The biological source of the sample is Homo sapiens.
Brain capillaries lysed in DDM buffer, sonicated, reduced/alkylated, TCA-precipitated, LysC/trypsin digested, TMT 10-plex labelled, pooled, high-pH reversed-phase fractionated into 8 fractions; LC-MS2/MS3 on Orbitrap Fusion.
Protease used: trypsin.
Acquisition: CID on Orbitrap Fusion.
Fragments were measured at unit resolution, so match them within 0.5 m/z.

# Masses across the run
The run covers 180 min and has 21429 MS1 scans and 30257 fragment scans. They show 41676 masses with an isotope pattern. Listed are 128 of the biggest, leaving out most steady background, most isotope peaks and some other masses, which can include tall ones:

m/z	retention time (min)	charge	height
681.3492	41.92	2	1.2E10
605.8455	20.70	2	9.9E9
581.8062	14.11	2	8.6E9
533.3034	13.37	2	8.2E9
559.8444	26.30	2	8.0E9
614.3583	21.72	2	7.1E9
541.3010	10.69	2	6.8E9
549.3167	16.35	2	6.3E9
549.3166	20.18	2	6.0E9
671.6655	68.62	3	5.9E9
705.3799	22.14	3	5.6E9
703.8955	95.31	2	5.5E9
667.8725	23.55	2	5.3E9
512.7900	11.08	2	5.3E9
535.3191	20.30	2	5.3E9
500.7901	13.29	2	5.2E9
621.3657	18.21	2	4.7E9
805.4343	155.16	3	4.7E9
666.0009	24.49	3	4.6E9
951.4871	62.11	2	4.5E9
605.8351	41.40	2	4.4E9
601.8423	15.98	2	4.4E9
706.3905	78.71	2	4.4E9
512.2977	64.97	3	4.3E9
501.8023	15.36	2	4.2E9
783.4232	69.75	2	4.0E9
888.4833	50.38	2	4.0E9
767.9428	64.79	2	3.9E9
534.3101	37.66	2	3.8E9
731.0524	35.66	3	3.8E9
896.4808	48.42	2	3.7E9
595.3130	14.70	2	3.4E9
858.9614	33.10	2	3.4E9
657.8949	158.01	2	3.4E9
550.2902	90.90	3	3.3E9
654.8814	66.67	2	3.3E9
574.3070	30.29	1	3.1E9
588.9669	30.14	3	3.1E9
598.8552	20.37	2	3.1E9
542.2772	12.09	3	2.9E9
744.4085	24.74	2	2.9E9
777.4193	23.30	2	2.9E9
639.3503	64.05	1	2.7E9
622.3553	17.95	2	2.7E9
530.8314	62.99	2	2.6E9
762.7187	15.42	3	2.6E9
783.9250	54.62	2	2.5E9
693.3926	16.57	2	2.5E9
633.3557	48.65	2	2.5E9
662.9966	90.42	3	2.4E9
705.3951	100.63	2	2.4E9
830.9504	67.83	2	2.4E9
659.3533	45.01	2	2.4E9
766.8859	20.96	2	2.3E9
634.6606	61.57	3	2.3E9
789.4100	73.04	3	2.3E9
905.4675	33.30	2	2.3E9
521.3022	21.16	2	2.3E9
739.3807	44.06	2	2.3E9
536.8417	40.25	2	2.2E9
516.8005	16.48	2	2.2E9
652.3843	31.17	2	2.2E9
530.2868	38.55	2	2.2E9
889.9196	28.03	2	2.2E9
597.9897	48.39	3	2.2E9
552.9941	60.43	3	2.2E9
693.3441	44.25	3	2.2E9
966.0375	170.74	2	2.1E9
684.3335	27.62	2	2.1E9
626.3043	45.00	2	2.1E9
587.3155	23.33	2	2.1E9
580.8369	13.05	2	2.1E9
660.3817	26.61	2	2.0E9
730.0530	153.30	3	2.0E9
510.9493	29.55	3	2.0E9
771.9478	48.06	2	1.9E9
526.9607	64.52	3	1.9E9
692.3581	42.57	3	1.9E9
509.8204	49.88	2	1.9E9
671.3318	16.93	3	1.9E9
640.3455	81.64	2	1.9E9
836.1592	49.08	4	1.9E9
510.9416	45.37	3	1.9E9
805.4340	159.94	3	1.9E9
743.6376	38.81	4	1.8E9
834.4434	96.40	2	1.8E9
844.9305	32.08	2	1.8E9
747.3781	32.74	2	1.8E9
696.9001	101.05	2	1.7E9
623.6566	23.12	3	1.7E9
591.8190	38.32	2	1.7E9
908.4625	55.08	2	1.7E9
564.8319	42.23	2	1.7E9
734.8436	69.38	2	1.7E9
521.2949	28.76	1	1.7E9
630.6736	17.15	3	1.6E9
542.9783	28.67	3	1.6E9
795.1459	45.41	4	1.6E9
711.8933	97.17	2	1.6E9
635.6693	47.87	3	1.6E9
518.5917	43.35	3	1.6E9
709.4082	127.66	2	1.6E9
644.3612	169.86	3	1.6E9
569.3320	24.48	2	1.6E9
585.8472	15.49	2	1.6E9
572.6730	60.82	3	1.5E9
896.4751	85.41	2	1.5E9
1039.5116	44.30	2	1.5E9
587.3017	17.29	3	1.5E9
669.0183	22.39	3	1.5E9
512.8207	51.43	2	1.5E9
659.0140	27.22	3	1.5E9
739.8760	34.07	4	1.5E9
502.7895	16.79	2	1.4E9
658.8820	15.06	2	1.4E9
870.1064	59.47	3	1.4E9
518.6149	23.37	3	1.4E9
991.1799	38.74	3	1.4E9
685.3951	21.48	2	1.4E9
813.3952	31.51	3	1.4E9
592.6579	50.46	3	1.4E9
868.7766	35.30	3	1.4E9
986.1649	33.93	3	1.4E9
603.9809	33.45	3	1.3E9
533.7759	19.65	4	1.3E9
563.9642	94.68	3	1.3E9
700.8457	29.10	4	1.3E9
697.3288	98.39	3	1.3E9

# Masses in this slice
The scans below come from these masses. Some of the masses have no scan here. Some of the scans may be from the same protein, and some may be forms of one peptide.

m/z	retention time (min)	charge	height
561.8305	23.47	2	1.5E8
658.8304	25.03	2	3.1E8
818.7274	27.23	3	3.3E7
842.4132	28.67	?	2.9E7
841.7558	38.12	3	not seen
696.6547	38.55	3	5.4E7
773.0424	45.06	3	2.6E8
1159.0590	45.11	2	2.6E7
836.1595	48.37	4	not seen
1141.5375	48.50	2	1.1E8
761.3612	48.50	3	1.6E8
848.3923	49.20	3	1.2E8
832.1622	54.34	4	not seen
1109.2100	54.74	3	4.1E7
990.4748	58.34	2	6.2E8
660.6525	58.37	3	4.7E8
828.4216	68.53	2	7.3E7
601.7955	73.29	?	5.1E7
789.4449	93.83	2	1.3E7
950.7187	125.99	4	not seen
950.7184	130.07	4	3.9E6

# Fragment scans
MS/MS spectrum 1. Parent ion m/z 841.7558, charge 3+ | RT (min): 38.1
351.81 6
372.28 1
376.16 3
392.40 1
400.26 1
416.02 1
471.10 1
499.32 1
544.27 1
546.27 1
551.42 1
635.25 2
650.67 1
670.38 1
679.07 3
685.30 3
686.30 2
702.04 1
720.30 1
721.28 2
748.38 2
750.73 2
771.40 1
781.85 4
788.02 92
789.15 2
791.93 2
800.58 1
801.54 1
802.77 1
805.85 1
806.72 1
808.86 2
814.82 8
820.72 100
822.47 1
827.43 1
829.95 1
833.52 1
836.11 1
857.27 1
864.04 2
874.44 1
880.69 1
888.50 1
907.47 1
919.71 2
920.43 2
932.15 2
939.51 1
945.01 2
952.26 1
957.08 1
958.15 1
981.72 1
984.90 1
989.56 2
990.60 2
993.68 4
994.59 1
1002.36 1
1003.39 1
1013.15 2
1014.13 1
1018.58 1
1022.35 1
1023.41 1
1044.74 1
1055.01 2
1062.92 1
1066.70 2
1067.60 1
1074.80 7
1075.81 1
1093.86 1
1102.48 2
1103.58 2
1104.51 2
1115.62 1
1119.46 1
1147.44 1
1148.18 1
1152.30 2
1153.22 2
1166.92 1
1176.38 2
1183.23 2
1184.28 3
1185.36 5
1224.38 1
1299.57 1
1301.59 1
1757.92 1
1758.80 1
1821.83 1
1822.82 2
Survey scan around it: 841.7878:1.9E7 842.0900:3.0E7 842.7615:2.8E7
Possible sequences:
  [TMT6plex]-GEQGFM[Oxidation]GNTGPTGAVGDRGP[Oxidation]K[TMT6plex] [medium, 75%]
Ions assigned: 814.82 y15^2, 1074.80 b20^2, 351.81 y4^2, 685.30 y4-NH3, 679.07 y12^2, 376.16 y1, 1066.70 b8, 1067.60 b8 M+1

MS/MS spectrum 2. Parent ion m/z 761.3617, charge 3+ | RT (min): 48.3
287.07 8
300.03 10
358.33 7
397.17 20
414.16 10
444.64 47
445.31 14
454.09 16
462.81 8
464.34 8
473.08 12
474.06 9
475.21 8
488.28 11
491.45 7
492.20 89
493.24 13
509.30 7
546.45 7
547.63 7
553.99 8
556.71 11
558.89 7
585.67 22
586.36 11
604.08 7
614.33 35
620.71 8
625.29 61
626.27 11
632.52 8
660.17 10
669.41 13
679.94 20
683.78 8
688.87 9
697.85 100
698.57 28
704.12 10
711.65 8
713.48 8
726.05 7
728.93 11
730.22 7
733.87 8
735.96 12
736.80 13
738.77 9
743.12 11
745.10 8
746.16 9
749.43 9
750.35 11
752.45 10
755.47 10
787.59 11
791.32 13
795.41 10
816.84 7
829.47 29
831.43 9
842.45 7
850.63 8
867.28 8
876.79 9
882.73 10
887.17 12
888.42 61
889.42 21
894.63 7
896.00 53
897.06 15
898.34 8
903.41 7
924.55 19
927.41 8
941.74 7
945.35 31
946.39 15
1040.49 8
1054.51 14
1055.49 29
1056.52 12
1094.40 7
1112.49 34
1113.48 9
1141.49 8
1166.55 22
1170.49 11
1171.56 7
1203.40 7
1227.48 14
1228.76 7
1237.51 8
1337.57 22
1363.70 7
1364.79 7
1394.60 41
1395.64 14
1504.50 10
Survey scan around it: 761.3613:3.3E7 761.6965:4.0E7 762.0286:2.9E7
Possible sequences:
  [TMT6plex]-GPP[Oxidation]GAP[Oxidation]GEMGPQGPP[Oxidation]GEP[Oxidation]GFR [medium, 70%]
  [TMT6plex]-GP[Oxidation]PGAP[Oxidation]GEMGPQGPP[Oxidation]GEP[Oxidation]GFR [very low, 5%]
Too few site-determining ions to place the modification firmly.
Ions assigned, taking the likeliest candidate: 697.85 b13^2, 492.20 y4, 625.29 b5, 888.42 y8, 896.00 b17^2, 444.64 y8^2, 1394.60 b13, 614.33 y12^2, 1112.49 b10, 945.35 y9, 1055.49 b9, 829.47 y16^2, 585.67 y11^2, 1337.57 b12, 889.42 y8 M+1, 679.94 y13^2, 924.55 b8, 946.39 y9 M+1, 1227.48 y12, 1054.51 b20^2, 1395.64 b13 M+1, 493.24 y4 M+1, 791.32 y7, 669.41 b12^2, 1056.52 b9 M+1, 626.27 b5 M+1, 1170.49 y11, 556.71 b10^2, 755.47 precursor-H2O^3, 795.41 b7, 831.43 b16^2, 688.87 b13-H2O^2, 1113.48 b10 M+1, 287.07 b1, 927.41 y9-H2O, 1171.56 y11 M+1, 1094.40 b10-H2O

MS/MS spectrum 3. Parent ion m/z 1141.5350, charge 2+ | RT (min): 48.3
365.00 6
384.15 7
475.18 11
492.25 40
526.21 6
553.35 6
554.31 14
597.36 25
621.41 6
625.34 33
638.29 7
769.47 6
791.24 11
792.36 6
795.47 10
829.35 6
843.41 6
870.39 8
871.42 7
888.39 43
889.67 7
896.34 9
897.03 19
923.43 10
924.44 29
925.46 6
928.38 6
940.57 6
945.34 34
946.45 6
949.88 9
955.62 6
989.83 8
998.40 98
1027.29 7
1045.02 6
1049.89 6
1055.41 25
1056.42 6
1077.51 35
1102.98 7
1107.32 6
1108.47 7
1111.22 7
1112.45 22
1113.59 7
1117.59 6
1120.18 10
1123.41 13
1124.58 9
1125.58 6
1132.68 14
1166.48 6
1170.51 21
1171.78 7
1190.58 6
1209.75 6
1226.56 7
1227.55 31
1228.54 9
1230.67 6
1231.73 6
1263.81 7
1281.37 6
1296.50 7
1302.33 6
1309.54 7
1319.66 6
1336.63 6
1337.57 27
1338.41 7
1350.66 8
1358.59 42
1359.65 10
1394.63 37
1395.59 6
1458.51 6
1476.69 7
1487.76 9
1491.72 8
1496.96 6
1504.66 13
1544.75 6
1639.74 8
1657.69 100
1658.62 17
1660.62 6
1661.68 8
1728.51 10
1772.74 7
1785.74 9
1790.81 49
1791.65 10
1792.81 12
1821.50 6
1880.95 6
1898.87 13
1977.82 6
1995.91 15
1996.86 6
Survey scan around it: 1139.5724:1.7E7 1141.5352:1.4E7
Possible sequences:
  [TMT6plex]-GPP[Oxidation]GAP[Oxidation]GEMGPQGPP[Oxidation]GEP[Oxidation]GFR [medium, 75%]
Ions assigned: 1657.69 y16, 998.40 y20^2, 1790.81 b17, 888.39 y8, 1358.59 y13, 492.25 y4, 1394.63 b13, 945.34 y9, 625.34 b5, 1227.55 y12, 924.44 b8, 1337.57 b12, 1055.41 b9, 597.36 a5, 1112.45 b10, 1170.51 y11, 1658.62 y16 M+1, 1995.91 y20, 554.31 b4, 1132.68 precursor-H2O^2, 1898.87 y19, 791.24 y7, 475.18 y4-NH3, 1359.65 y13 M+1, 795.47 b7, 1791.65 b17 M+1, 1487.76 y14, 949.88 y19^2, 1228.54 y12 M+1, 1785.74 y18, 870.39 y8-H2O, 1491.72 b14, 1639.74 y16-H2O, 1661.68 b16, 1338.41 b12 M+1, 384.15 b2, 1772.74 b17-H2O, 1113.59 b10 M+1, 829.35 y16^2, 1544.75 y15, 1996.86 y20 M+1, 1319.66 b12-H2O, 1977.82 y20-H2O, 928.38 y9-NH3, 946.45 y9 M+1, 621.41 y5, 526.21 a4, 1395.59 b13 M+1, 1880.95 y19-H2O, 792.36 y7 M+1, 925.46 b8 M+1

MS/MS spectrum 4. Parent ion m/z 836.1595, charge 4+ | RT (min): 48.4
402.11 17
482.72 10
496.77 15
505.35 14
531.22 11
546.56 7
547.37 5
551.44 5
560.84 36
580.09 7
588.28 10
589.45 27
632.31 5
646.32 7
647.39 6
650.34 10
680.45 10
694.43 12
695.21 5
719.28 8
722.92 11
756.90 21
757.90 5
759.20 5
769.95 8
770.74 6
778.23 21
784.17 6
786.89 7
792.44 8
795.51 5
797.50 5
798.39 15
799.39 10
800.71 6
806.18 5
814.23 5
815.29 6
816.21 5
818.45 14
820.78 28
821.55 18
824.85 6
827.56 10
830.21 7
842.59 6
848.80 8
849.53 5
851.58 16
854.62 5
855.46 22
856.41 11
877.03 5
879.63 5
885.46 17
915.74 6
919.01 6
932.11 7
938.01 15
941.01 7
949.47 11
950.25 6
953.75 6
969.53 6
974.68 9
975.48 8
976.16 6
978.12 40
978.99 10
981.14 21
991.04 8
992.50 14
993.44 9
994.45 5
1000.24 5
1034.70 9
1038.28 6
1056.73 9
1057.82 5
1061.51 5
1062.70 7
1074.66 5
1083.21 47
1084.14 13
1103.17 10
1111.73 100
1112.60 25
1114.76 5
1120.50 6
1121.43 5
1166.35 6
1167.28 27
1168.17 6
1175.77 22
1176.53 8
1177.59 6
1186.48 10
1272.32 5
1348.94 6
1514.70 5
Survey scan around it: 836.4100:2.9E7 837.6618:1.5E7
Possible sequences:
  [TMT6plex]-GDEGPIGHQGPIGQEGAP[Oxidation]GRP[Oxidation]GSP[Oxidation]GLP[Oxidation]GMP[Oxidation]GR [low, 50%]
  [TMT6plex]-GDEGPIGHQGPIGQEGAP[Oxidation]GRP[Oxidation]GSP[Oxidation]GLP[Oxidation]GM[Oxidation]PGR [very low, 10%]
  [TMT6plex]-GDEGPIGHQGPIGQEGAP[Oxidation]GRP[Oxidation]GSP[Oxidation]GLPGM[Oxidation]P[Oxidation]GR [very low, 10%]
Too few site-determining ions to place the modification firmly.
Ions assigned, taking the likeliest candidate: 1111.73 y23^2, 1083.21 y22^2, 978.12 y20^2, 560.84 b9^2, 820.78 y17^2, 589.45 b10^2, 1175.77 y24^2, 855.46 b7, 981.14 y30^3, 756.90 y15^2, 402.11 b2, 885.46 y18^2, 851.58 b15^2, 798.39 b6, 938.01 y29^3, 496.77 b8^2, 992.50 b8, 694.43 b12^2, 531.22 b3, 856.41 b7 M+1, 722.92 b13^2, 949.47 y19^2, 588.28 b4, 799.39 b6 M+1, 1186.48 y12, 1034.70 y21^2, 993.44 b8 M+1, 1056.73 b31^3, 848.80 y26^3, 792.44 y16^2, 646.32 y6, 1120.50 b9, 1121.43 b9 M+1

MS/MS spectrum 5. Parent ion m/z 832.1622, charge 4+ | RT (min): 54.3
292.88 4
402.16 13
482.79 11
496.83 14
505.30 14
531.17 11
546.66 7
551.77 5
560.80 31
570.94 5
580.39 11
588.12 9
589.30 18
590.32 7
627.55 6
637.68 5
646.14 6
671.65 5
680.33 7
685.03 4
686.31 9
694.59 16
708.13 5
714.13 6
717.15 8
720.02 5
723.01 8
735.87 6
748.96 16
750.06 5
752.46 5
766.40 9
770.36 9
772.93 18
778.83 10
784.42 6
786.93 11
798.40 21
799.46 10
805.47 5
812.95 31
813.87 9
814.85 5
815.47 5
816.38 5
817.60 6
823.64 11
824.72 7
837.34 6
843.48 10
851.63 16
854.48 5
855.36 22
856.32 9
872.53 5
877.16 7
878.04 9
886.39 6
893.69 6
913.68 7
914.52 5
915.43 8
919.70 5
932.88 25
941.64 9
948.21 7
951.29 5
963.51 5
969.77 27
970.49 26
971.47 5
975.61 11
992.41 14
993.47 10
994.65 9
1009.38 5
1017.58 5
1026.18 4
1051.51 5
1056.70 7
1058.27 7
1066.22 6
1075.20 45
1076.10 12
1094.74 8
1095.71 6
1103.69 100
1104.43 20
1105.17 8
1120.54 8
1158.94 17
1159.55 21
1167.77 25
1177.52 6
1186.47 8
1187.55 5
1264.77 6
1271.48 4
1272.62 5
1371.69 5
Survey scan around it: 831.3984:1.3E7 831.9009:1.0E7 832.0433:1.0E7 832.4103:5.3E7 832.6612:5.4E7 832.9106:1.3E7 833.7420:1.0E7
Possible sequences:
  [TMT6plex]-GDEGPIGHQGPIGQEGAPGRP[Oxidation]GSP[Oxidation]GLP[Oxidation]GMP[Oxidation]GR [low, 40%]
  [TMT6plex]-GDEGPIGHQGPIGQEGAP[Oxidation]GRP[Oxidation]GSPGLP[Oxidation]GMP[Oxidation]GR [very low, 10%]
  [TMT6plex]-GDEGPIGHQGPIGQEGAPGRP[Oxidation]GSP[Oxidation]GLP[Oxidation]GM[Oxidation]PGR [very low, 5%]
  [TMT6plex]-GDEGPIGHQGPIGQEGAPGRP[Oxidation]GSP[Oxidation]GLPGM[Oxidation]P[Oxidation]GR [very low, 5%]
Too few site-determining ions to place the modification firmly.
Ions assigned, taking the likeliest candidate: 1103.69 y23^2, 1075.20 y22^2, 560.80 b9^2, 812.95 y17^2, 1167.77 y24^2, 855.36 b7, 1159.55 b10-H2O, 798.40 b6, 589.30 b10^2, 748.96 y15^2, 694.59 b12^2, 851.63 b15^2, 992.41 b8 or b19^2, 496.83 b8^2, 402.16 b2, 531.17 b3, 786.93 b14^2, 975.61 y30^3, 843.48 y26^3, 799.46 b6 M+1, 778.83 y24^3, 856.32 b7 M+1, 770.36 a6, 941.64 y19^2, 588.12 b4, 1186.47 y12, 915.43 b17^2, 1120.54 b9, 646.14 y6, 1264.77 y26^2, 1177.52 b10, 784.42 y16^2, 1187.55 y12 M+1

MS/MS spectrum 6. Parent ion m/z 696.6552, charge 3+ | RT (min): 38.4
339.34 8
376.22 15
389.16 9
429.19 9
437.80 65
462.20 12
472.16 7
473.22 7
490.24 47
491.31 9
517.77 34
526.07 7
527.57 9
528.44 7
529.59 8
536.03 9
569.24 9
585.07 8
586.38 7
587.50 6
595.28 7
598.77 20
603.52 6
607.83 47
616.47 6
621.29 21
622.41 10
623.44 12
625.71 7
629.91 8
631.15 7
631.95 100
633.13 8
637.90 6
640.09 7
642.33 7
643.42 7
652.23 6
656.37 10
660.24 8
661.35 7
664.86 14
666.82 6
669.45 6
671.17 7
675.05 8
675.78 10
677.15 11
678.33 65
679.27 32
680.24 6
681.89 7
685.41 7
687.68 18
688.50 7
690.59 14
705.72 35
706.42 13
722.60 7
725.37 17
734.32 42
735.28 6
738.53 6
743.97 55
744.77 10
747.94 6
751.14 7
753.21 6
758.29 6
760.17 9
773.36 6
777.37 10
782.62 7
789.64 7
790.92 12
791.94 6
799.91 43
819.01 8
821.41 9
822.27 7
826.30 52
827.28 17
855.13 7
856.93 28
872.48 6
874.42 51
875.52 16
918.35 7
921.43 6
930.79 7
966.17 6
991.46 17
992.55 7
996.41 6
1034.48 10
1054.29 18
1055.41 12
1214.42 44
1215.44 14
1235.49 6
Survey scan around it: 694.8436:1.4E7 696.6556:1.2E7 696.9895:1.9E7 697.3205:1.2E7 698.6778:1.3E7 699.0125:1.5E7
Possible sequences:
  HSQTDQEPMC[Carbamidomethyl]PVGMNK[TMT6plex] [high, 99%]
Ions assigned: 631.95 y9^2, 437.80 y6^2, 678.33 y4, 826.30 b7, 874.42 y6, 607.83 b10^2, 490.24 y2, 1214.42 b10, 799.91 b14^2, 734.32 b13^2, 705.72 b12^2, 517.77 y7^2, 679.27 y4 M+1, 856.93 b15^2, 621.29 y3, 598.77 b10-H2O^2, 1054.29 b9, 725.37 b13-H2O^2, 827.28 b7 M+1, 875.52 y6 M+1, 376.22 y1, 1215.44 b10 M+1, 690.59 precursor-H2O^3, 790.92 b14-H2O^2, 462.20 b8^2, 1055.41 b9 M+1, 777.37 y5, 622.41 y3 M+1, 1034.48 y7, 656.37 b11^2, 389.16 y5^2, 491.31 y2 M+1, 527.57 b9^2, 569.24 b5, 760.17 y11^2, 473.22 y2-NH3

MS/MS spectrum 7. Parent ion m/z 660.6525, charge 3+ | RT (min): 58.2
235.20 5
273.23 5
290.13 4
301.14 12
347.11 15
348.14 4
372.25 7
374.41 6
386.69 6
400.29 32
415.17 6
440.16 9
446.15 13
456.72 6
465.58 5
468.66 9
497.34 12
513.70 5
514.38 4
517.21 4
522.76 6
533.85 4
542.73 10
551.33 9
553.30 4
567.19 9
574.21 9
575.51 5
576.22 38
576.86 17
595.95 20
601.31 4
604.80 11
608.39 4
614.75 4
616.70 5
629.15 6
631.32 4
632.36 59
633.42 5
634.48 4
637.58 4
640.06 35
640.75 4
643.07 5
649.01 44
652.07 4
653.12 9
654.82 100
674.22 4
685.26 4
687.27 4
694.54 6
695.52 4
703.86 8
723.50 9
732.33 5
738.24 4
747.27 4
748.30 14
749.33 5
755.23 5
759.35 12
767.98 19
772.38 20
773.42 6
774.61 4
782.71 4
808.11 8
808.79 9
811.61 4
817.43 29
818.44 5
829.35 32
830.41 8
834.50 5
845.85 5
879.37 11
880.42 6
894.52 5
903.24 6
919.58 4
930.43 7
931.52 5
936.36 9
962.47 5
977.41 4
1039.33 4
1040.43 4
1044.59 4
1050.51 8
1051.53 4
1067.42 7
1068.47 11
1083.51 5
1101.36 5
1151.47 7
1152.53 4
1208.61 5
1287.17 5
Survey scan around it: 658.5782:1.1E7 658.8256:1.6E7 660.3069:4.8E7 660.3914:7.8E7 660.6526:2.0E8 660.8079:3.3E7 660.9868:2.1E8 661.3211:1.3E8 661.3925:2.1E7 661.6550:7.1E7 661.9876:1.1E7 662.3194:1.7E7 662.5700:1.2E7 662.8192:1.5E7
Possible sequences:
  [TMT6plex]-GEQGFMGNTGPTGAVGDR [high, 99%]
Ions assigned: 654.82 precursor-H2O^3, 576.22 b9^2, 829.35 y9, 817.43 b15^2, 595.95 b10-H2O^2, 772.38 y8, 767.98 b14^2, 347.11 y3, 748.30 b5, 446.15 y4, 301.14 b4^2, 759.35 b14-H2O^2 or b14-NH3^2, 879.37 b6, 604.80 b10^2, 542.73 y12-NH3^2 or y12-H2O^2, 653.12 b11^2, 551.33 y12^2, 723.50 b13-H2O^2, 440.16 b6^2, 567.19 b9-H2O^2, 808.79 b15-H2O^2 or b15-NH3^2, 936.36 b7, 574.21 y6, 468.66 b7^2, 1050.51 b8, 830.41 y9 M+1, 930.43 y10, 1151.47 b9, 522.76 y11^2, 773.42 y8 M+1, 415.17 y9^2, 880.42 b6 M+1, 931.52 y10 M+1, 1208.61 b10, 845.85 b16^2, 749.33 b5 M+1, 616.70 y13^2, 732.33 b13^2, 1051.53 b8 M+1, 290.13 y2, 1044.59 y11, 517.21 y5, 1152.53 b9 M+1, 601.31 b4

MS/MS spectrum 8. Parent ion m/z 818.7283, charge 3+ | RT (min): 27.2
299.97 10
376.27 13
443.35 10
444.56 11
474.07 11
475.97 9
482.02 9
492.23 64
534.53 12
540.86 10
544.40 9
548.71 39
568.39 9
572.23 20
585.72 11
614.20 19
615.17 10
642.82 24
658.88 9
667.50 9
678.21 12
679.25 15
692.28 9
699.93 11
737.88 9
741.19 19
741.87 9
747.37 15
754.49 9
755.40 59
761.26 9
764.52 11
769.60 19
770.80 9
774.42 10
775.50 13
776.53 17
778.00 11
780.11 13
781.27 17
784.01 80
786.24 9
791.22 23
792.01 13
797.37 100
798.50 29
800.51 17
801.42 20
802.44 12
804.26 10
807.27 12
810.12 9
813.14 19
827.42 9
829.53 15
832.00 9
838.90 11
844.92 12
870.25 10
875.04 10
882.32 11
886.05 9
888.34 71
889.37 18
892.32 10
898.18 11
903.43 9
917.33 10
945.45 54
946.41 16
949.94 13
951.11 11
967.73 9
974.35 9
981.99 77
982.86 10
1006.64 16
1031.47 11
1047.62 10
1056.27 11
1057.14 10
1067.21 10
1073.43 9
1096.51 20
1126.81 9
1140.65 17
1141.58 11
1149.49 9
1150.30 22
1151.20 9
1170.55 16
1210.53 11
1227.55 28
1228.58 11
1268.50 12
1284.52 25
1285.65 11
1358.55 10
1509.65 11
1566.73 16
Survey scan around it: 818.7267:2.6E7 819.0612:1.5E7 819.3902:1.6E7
Possible sequences:
  [TMT6plex]-RGP[Oxidation]P[Oxidation]GAP[Oxidation]GEMGPQGPP[Oxidation]GEP[Oxidation]GFR [medium, 70%]
Ions assigned: 797.37 b6, 784.01 b14^2, 981.99 b18^2, 888.34 y8, 492.23 y4, 755.40 b13^2, 945.45 y9, 548.71 b9^2, 798.50 b6 M+1, 1227.55 y12 or b10, 1284.52 b11, 642.82 b11^2, 791.22 y7, 1096.51 b9, 614.20 y12^2 or b10^2, 889.37 y8 M+1, 1140.65 b21^2, 1006.64 y20^2, 1566.73 b14, 1170.55 y11, 946.41 y9 M+1, 829.53 y16^2, 949.94 y19^2, 678.21 y6, 1210.53 b10-NH3 or y12-NH3, 1285.65 b11 M+1, 585.72 y11^2, 1509.65 b13, 1358.55 y13, 917.33 b17^2, 443.35 b2, 1067.21 b20^2, 1073.43 y10

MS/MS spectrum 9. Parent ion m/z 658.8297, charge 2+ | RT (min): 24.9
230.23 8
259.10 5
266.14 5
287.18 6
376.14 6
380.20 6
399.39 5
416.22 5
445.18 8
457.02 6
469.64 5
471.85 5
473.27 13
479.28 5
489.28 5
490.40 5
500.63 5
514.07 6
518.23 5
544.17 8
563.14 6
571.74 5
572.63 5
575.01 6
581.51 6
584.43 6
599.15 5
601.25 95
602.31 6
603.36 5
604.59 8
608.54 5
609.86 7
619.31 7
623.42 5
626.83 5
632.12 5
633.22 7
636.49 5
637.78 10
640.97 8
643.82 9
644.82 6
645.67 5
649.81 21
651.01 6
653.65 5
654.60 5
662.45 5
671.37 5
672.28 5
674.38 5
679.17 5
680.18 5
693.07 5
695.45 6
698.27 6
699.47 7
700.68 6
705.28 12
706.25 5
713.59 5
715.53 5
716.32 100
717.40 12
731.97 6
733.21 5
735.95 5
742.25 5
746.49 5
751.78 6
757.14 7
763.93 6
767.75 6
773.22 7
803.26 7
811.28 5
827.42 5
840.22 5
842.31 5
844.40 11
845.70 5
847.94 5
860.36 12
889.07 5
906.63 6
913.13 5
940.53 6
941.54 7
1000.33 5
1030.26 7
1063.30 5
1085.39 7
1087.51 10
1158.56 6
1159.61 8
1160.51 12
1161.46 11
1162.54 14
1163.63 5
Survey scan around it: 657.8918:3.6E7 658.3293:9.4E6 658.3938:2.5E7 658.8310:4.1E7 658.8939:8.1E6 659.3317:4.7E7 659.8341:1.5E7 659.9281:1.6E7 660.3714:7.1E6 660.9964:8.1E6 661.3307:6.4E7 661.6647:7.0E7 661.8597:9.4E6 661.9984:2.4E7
Possible sequences:
  [TMT6plex]-GWAGDSGPQGR [high, 99%]
Ions assigned: 716.32 y7, 601.25 y6 or b4, 649.81 precursor-H2O^2, 473.27 b2, 860.36 b7, 717.40 y7 M+1, 844.40 y9, 544.17 b3, 445.18 a2, 803.26 b6, 1085.39 b9, 773.22 y8, 287.18 b1, 842.31 b7-H2O, 259.10 a1

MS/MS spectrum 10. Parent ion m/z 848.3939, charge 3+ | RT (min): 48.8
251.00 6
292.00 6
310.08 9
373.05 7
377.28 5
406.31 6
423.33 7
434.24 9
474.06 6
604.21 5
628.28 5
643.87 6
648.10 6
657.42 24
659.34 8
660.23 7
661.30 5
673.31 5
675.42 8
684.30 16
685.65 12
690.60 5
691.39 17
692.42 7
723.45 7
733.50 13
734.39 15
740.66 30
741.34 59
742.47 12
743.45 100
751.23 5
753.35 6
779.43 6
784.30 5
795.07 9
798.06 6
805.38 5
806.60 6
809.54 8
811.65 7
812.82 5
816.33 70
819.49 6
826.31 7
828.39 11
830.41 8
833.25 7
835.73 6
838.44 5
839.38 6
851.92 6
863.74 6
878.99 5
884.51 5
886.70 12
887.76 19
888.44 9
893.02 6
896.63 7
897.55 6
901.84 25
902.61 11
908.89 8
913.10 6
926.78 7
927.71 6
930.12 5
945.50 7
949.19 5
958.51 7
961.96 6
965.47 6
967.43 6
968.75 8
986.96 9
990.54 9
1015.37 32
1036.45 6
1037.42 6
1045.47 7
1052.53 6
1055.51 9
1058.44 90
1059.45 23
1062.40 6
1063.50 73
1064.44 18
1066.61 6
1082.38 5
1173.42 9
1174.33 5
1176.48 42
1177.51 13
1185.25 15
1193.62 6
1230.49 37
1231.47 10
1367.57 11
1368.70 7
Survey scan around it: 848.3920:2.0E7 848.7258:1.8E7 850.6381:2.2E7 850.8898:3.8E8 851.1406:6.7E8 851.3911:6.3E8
Possible sequences:
  [TMT6plex]-GFP[Oxidation]GSP[Oxidation]GSDIHGDP[Oxidation]GFP[Oxidation]GPP[Oxidation]GER [medium, 70%]
Ions assigned: 743.45 b13^2, 1058.44 y10, 1063.50 b9, 741.34 y7, 1176.48 b10, 1230.49 y12, 740.66 y14^2, 901.84 b16^2, 657.42 b11^2, 1059.45 y10 M+1, 1064.44 b9 M+1, 691.39 b5, 684.30 y13^2, 734.39 b13-H2O^2, 1185.25 b22^2, 1177.51 b10 M+1, 742.47 y7 M+1, 685.65 b12^2, 1367.57 y13, 828.39 b15^2, 1231.47 y12 M+1, 1173.42 y11, 434.24 b2, 1055.51 y21^2, 986.96 b18^2, 888.44 y8, 958.51 b17^2, 945.50 y9, 1045.47 b9-H2O, 1368.70 y13 M+1, 692.42 b5 M+1, 406.31 a2, 628.28 y6, 1174.33 y11 M+1, 604.21 b4, 673.31 b5-H2O

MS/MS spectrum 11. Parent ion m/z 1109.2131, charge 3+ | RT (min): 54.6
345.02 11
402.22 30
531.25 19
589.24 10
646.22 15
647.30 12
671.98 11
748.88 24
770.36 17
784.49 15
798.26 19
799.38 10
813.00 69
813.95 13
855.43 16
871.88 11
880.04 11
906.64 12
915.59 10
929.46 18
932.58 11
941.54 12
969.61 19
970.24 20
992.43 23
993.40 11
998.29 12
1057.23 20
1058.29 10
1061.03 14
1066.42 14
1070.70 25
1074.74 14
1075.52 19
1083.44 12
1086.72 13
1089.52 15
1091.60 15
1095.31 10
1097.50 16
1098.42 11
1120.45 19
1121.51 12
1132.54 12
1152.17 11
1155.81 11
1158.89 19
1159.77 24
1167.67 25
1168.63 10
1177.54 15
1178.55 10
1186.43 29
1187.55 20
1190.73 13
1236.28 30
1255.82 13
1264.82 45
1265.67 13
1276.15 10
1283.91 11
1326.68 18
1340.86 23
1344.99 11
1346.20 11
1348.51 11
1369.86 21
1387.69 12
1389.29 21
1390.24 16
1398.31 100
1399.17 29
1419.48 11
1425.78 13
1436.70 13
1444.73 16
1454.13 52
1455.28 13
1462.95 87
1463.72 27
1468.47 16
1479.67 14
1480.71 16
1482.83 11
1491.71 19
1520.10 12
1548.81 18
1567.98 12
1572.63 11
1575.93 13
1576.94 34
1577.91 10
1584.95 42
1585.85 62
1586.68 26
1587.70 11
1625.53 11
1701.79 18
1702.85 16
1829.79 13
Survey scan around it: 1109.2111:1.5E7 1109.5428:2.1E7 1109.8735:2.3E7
Possible sequences:
  [TMT6plex]-GDEGPIGHQGPIGQEGAPGRP[Oxidation]GSP[Oxidation]GLP[Oxidation]GMP[Oxidation]GR [medium, 65%]
  [TMT6plex]-GDEGPIGHQGPIGQEGAPGRP[Oxidation]GSP[Oxidation]GLPGM[Oxidation]P[Oxidation]GR [very low, 10%]
Too few site-determining ions to place the modification firmly.
Ions assigned, taking the likeliest candidate: 1398.31 y29^2, 1462.95 y30^2, 813.00 y17^2, 1454.13 y30-H2O^2 or y30-NH3^2, 1264.82 y26^2, 402.22 b2, 1236.28 y25^2, 1186.43 y12, 1167.67 y24^2, 1070.70 b20^2, 748.88 y15^2, 1340.86 b26^2, 992.43 b8 or b19^2, 1369.86 y28^2, 970.24 y20^2, 1187.55 y12 M+1, 531.25 b3, 798.26 b6 or y8-H2O, 1120.45 b9, 1701.79 b15, 929.46 y9, 1702.85 b15 M+1, 1444.73 b13, 855.43 b7, 784.49 y16^2, 646.22 y6, 1177.54 b10, 1479.67 y15-NH3, 1255.82 b24^2 or y26-H2O^2, 1829.79 b17, 1425.78 b28^2, 1387.69 b12, 1121.51 b9 M+1, 1520.10 y31^2, 941.54 y19^2, 1572.63 b14, 932.58 y29^3 or y19-H2O^2, 1155.81 b22^2, 880.04 b16^2, 671.98 y13^2, 345.02 y3, 915.59 b17^2, 1178.55 b10 M+1, 589.24 b10^2

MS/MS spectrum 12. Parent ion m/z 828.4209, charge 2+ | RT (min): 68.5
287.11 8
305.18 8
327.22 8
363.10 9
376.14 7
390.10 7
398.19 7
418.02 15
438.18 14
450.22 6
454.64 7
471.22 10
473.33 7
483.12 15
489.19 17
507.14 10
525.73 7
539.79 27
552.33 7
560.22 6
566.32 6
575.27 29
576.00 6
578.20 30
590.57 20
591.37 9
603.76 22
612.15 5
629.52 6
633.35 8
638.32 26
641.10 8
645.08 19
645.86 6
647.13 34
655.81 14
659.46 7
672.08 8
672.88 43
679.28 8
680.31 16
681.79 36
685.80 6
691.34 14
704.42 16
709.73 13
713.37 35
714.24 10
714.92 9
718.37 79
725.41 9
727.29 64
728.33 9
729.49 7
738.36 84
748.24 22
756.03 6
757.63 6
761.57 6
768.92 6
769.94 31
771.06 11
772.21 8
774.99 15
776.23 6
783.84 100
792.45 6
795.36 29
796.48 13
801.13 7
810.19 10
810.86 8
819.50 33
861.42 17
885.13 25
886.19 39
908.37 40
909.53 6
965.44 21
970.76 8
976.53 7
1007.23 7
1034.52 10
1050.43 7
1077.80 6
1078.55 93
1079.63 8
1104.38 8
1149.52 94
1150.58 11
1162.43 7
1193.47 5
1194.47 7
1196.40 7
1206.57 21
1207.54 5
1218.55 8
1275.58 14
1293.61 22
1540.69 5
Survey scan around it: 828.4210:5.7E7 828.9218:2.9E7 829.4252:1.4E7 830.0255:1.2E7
Possible sequences:
  [TMT6plex]-AHNQDLGLAGSC[Carbamidomethyl]LA [high, 99%]
Ions assigned: 783.84 b13^2, 1149.52 b9, 1078.55 b8, 727.29 b12^2, 908.37 b6, 819.50 precursor-H2O^2, 578.20 y6, 795.36 b5, 575.27 b9^2, 539.79 b8^2, 603.76 b10^2, 1293.61 b11, 748.24 y8, 965.44 b7, 1206.57 b10, 861.42 y9, 489.19 y5-H2O, 680.31 b4, 691.34 y7, 438.18 b2, 1275.58 b11-H2O, 796.48 b5 M+1, 1150.58 b9 M+1, 507.14 y5, 363.10 y3, 1218.55 y12, 1104.38 y11, 1079.63 b8 M+1, 976.53 y10, 552.33 b3, 450.22 y4, 560.22 y6-H2O, 909.53 b6 M+1, 1207.54 b10 M+1

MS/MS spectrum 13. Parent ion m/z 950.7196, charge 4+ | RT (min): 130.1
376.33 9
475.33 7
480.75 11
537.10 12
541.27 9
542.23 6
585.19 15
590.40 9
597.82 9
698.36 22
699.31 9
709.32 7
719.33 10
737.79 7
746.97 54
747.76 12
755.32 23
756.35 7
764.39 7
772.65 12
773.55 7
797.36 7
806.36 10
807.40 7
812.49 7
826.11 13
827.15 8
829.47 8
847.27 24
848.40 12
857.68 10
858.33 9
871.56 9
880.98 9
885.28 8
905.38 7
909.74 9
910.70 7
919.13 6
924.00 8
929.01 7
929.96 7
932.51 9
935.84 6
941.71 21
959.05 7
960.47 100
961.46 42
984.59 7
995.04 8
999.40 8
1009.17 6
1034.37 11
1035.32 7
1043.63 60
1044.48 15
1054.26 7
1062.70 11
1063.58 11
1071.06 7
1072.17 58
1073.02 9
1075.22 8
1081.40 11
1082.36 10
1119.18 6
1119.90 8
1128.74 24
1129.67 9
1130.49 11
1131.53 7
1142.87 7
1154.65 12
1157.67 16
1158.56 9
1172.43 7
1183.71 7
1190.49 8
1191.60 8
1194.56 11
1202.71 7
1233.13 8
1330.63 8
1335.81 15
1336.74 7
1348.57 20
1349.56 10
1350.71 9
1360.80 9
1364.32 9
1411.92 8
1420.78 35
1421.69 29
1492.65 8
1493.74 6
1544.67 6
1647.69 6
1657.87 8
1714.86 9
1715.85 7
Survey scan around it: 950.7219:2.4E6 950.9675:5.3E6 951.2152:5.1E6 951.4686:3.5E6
Possible sequences:
  [TMT6plex]-GFP[Oxidation]GDAGLP[Oxidation]GPP[Oxidation]GFLGPP[Oxidation]GPAGTP[Oxidation]GQIDC[Carbamidomethyl]DTDVK[TMT6plex] [medium, 65%]
Ions assigned: 960.47 b8, 1043.63 y18^2, 1072.17 y19^2, 746.97 y11^2, 961.46 b8 M+1, 1420.78 y26^2, 1128.74 y20^2, 847.27 b7, 1335.81 y24^2, 826.11 y13^2, 848.40 b7 M+1, 1154.65 b23^2, 1130.49 b10, 1081.40 y7, 1194.56 y8, 806.36 y5, 719.33 b5, 1714.86 b16, 590.40 y3, 1364.32 y25^2, 597.82 y8^2, 376.33 y1, 541.27 y7^2, 829.47 b7-H2O or b15^2, 1492.65 y11, 995.04 y17^2, 1657.87 b15, 1131.53 b10 M+1, 797.36 y12^2, 1715.85 b16 M+1, 475.33 y2, 1493.74 y11 M+1, 1544.67 b14

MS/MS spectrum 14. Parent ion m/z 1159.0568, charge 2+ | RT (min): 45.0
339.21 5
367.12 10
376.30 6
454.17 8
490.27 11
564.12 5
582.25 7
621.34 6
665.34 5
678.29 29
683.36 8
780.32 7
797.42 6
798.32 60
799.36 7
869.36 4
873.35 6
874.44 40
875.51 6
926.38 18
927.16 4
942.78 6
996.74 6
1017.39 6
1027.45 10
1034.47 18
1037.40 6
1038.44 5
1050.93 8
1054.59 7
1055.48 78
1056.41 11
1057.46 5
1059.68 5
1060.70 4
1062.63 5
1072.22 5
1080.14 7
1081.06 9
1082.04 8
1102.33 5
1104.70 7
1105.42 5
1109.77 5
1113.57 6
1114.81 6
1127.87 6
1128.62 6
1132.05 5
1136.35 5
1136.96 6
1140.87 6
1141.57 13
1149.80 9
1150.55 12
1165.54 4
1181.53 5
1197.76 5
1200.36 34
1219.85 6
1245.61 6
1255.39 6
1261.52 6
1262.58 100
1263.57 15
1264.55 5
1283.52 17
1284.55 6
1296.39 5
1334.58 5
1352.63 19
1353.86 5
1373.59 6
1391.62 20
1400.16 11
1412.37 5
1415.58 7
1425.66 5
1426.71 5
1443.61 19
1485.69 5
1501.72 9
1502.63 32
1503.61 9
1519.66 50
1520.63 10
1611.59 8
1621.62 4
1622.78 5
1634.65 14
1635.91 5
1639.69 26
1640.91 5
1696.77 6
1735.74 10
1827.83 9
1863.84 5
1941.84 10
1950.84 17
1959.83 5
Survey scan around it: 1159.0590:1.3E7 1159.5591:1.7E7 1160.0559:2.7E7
Relative to scan 6, the neutral mass is about 229.16 Da heavier. The peaks in common include scan 6's y1, y2, y3, y4, y6 and y7. Shifted by that mass: that scan's b5 to 798.32, b7 to 1055.48, b9 to 1283.52, b10 to 1443.61.
Possible sequences:
  [TMT6plex]-HSQTDQEPMC[Carbamidomethyl]PVGMNK[TMT6plex] [high, 99%]
Ions assigned: 1262.58 y9, 1055.48 b7, 798.32 b5, 1519.66 y11, 874.44 y6, 1502.63 y11-NH3, 678.29 y4, 1639.69 b12, 1391.62 y10, 1443.61 b10, 926.38 b6, 1034.47 y7, 1283.52 b9, 1950.84 y15, 1263.57 y9 M+1, 1634.65 y12, 490.27 y2, 1056.41 b7 M+1, 1941.84 b15, 1520.63 y11 M+1, 367.12 b1, 1735.74 y13, 1027.45 a7, 1149.80 precursor-H2O^2, 1503.61 y11-NH3 M+1, 1501.72 y11-H2O, 1827.83 b14, 454.17 b2, 683.36 b4, 582.25 b3, 1415.58 a10, 780.32 b5-H2O, 799.36 b5 M+1, 1245.61 y9-NH3, 1373.59 y10-H2O, 1696.77 b13, 376.30 y1, 621.34 y3, 875.51 y6 M+1, 1284.55 b9 M+1, 1017.39 y7-NH3, 1037.40 b7-H2O, 339.21 a1, 1622.78 b12-NH3, 1863.84 y14, 665.34 b4-H2O, 1425.66 b10-H2O, 1165.54 y8, 1621.62 b12-H2O

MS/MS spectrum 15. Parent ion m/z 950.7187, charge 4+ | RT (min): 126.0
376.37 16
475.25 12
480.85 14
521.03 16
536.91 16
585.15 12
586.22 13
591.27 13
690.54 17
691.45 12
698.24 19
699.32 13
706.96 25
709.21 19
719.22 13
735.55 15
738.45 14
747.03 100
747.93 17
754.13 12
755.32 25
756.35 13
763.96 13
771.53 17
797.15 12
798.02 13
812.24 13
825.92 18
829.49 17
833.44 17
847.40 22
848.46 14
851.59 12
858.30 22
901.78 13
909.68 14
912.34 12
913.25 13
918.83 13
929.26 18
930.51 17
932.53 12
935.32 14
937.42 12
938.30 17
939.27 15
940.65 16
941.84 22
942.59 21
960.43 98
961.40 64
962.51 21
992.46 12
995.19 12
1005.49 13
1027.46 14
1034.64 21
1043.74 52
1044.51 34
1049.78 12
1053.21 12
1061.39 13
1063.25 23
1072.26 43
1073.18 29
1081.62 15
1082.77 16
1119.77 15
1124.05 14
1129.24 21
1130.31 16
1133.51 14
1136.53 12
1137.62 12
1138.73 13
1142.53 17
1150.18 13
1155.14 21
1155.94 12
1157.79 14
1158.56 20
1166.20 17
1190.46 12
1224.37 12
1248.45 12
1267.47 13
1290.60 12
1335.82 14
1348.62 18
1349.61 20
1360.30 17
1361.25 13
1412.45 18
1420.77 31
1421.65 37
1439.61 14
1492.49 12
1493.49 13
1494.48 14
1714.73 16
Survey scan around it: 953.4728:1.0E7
Possible sequences:
  [TMT6plex]-GFP[Oxidation]GDAGLP[Oxidation]GPP[Oxidation]GFLGPP[Oxidation]GPAGTP[Oxidation]GQIDC[Carbamidomethyl]DTDVK[TMT6plex] [low, 60%]
Ions assigned: 747.03 y11^2, 960.43 b8, 961.40 b8 M+1, 1043.74 y18^2, 1072.26 y19^2, 1420.77 y26^2, 847.40 b7, 1360.30 b27^2, 1714.73 b16, 376.37 y1, 1081.62 y7, 1335.82 y24^2, 848.46 b7 M+1, 719.22 b5, 586.22 b4-H2O, 1493.49 y11 M+1, 475.25 y2, 995.19 y17^2, 1492.49 y11

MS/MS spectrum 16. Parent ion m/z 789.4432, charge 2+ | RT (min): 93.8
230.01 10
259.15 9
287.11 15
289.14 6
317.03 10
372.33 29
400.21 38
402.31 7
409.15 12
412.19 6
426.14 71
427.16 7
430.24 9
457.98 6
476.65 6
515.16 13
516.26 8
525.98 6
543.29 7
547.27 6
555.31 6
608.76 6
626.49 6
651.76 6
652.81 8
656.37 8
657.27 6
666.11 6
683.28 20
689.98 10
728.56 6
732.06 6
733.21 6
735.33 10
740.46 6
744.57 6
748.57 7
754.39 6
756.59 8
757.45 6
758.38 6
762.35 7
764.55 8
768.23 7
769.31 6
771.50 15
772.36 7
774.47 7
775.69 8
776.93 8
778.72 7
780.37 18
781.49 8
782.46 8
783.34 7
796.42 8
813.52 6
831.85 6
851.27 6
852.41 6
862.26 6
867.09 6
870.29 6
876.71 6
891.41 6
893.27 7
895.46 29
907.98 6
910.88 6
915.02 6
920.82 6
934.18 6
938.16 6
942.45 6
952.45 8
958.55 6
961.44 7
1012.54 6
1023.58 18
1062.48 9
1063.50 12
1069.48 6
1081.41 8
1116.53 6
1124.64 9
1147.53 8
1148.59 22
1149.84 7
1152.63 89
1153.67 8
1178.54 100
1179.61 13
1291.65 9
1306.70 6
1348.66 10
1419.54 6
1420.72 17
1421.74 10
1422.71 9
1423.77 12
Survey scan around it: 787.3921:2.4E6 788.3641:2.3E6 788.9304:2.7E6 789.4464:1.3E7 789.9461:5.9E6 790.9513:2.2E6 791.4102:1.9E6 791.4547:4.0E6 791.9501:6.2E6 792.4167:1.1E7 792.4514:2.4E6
Possible sequences:
  [TMT6plex]-GLPGEVLGAQ[Deamidated]PGPR [high, 99%]
Ions assigned: 1178.54 y12, 1152.63 b10, 426.14 y4, 400.21 b2, 372.33 a2, 895.46 y9 or b7, 683.28 b5 or y7, 1023.58 b9, 780.37 precursor-H2O^2, 287.11 b1, 1179.61 y12 M+1, 1063.50 y11-H2O, 409.15 y4-NH3, 259.15 a1, 1291.65 y13, 796.42 y8, 1153.67 b10 M+1, 952.45 b8, 1081.41 y11, 782.46 b6, 427.16 y4 M+1, 1306.70 b12, 555.31 y5, 754.39 a6

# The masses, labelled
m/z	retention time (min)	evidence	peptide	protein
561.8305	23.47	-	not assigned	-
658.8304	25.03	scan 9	[TMT6plex]-GWAGDSGPQGR	COL4A2
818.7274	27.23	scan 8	[TMT6plex]-RGP[Oxidation]P[Oxidation]GAP[Oxidation]GEMGPQGPP[Oxidation]GEP[Oxidation]GFR (uncertain)	COL4A2, if the peptide is right
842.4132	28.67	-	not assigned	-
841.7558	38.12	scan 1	[TMT6plex]-GEQGFM[Oxidation]GNTGPTGAVGDRGP[Oxidation]K[TMT6plex] (uncertain)	COL4A2, if the peptide is right
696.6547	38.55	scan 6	HSQTDQEPMC[Carbamidomethyl]PVGMNK[TMT6plex]	COL4A2
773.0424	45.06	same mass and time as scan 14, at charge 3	[TMT6plex]-HSQTDQEPMC[Carbamidomethyl]PVGMNK[TMT6plex]	COL4A2
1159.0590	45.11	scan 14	[TMT6plex]-HSQTDQEPMC[Carbamidomethyl]PVGMNK[TMT6plex]	COL4A2
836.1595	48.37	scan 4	[TMT6plex]-GDEGPIGHQGPIGQEGAP[Oxidation]GRP[Oxidation]GSP[Oxidation]GLP[Oxidation]GMP[Oxidation]GR (uncertain)	COL4A2, if the peptide is right
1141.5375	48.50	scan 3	[TMT6plex]-GPP[Oxidation]GAP[Oxidation]GEMGPQGPP[Oxidation]GEP[Oxidation]GFR (uncertain)	COL4A2, if the peptide is right
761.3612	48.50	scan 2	[TMT6plex]-GPP[Oxidation]GAP[Oxidation]GEMGPQGPP[Oxidation]GEP[Oxidation]GFR (uncertain)	COL4A2, if the peptide is right
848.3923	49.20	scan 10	[TMT6plex]-GFP[Oxidation]GSP[Oxidation]GSDIHGDP[Oxidation]GFP[Oxidation]GPP[Oxidation]GER (uncertain)	COL4A2, if the peptide is right
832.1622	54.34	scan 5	[TMT6plex]-GDEGPIGHQGPIGQEGAPGRP[Oxidation]GSP[Oxidation]GLP[Oxidation]GMP[Oxidation]GR (only a guess)	COL4A2, if the peptide is right
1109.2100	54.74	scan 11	[TMT6plex]-GDEGPIGHQGPIGQEGAPGRP[Oxidation]GSP[Oxidation]GLP[Oxidation]GMP[Oxidation]GR (uncertain)	COL4A2, if the peptide is right
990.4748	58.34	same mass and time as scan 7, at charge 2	[TMT6plex]-GEQGFMGNTGPTGAVGDR	COL4A2
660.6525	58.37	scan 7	[TMT6plex]-GEQGFMGNTGPTGAVGDR	COL4A2
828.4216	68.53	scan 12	[TMT6plex]-AHNQDLGLAGSC[Carbamidomethyl]LA	COL4A2
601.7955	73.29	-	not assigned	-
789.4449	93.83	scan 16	[TMT6plex]-GLPGEVLGAQ[Deamidated]PGPR	COL4A2
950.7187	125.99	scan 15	[TMT6plex]-GFP[Oxidation]GDAGLP[Oxidation]GPP[Oxidation]GFLGPP[Oxidation]GPAGTP[Oxidation]GQIDC[Carbamidomethyl]DTDVK[TMT6plex] (uncertain)	COL4A2, if the peptide is right
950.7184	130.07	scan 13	[TMT6plex]-GFP[Oxidation]GDAGLP[Oxidation]GPP[Oxidation]GFLGPP[Oxidation]GPAGTP[Oxidation]GQIDC[Carbamidomethyl]DTDVK[TMT6plex] (uncertain)	COL4A2, if the peptide is right

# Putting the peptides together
- Scans 6, 7, 9, 12, 14 and 16: 5 peptides of Collagen alpha-2(IV) chain (COL4A2, P08572). These scans cover residues 771-784, 1326-1336, 1350-1367, 1495-1510 and 1526-1539 of its 1712 residues. Scans 1, 2, 3, 4, 5, 8, 10, 11, 13 and 15 may belong here too.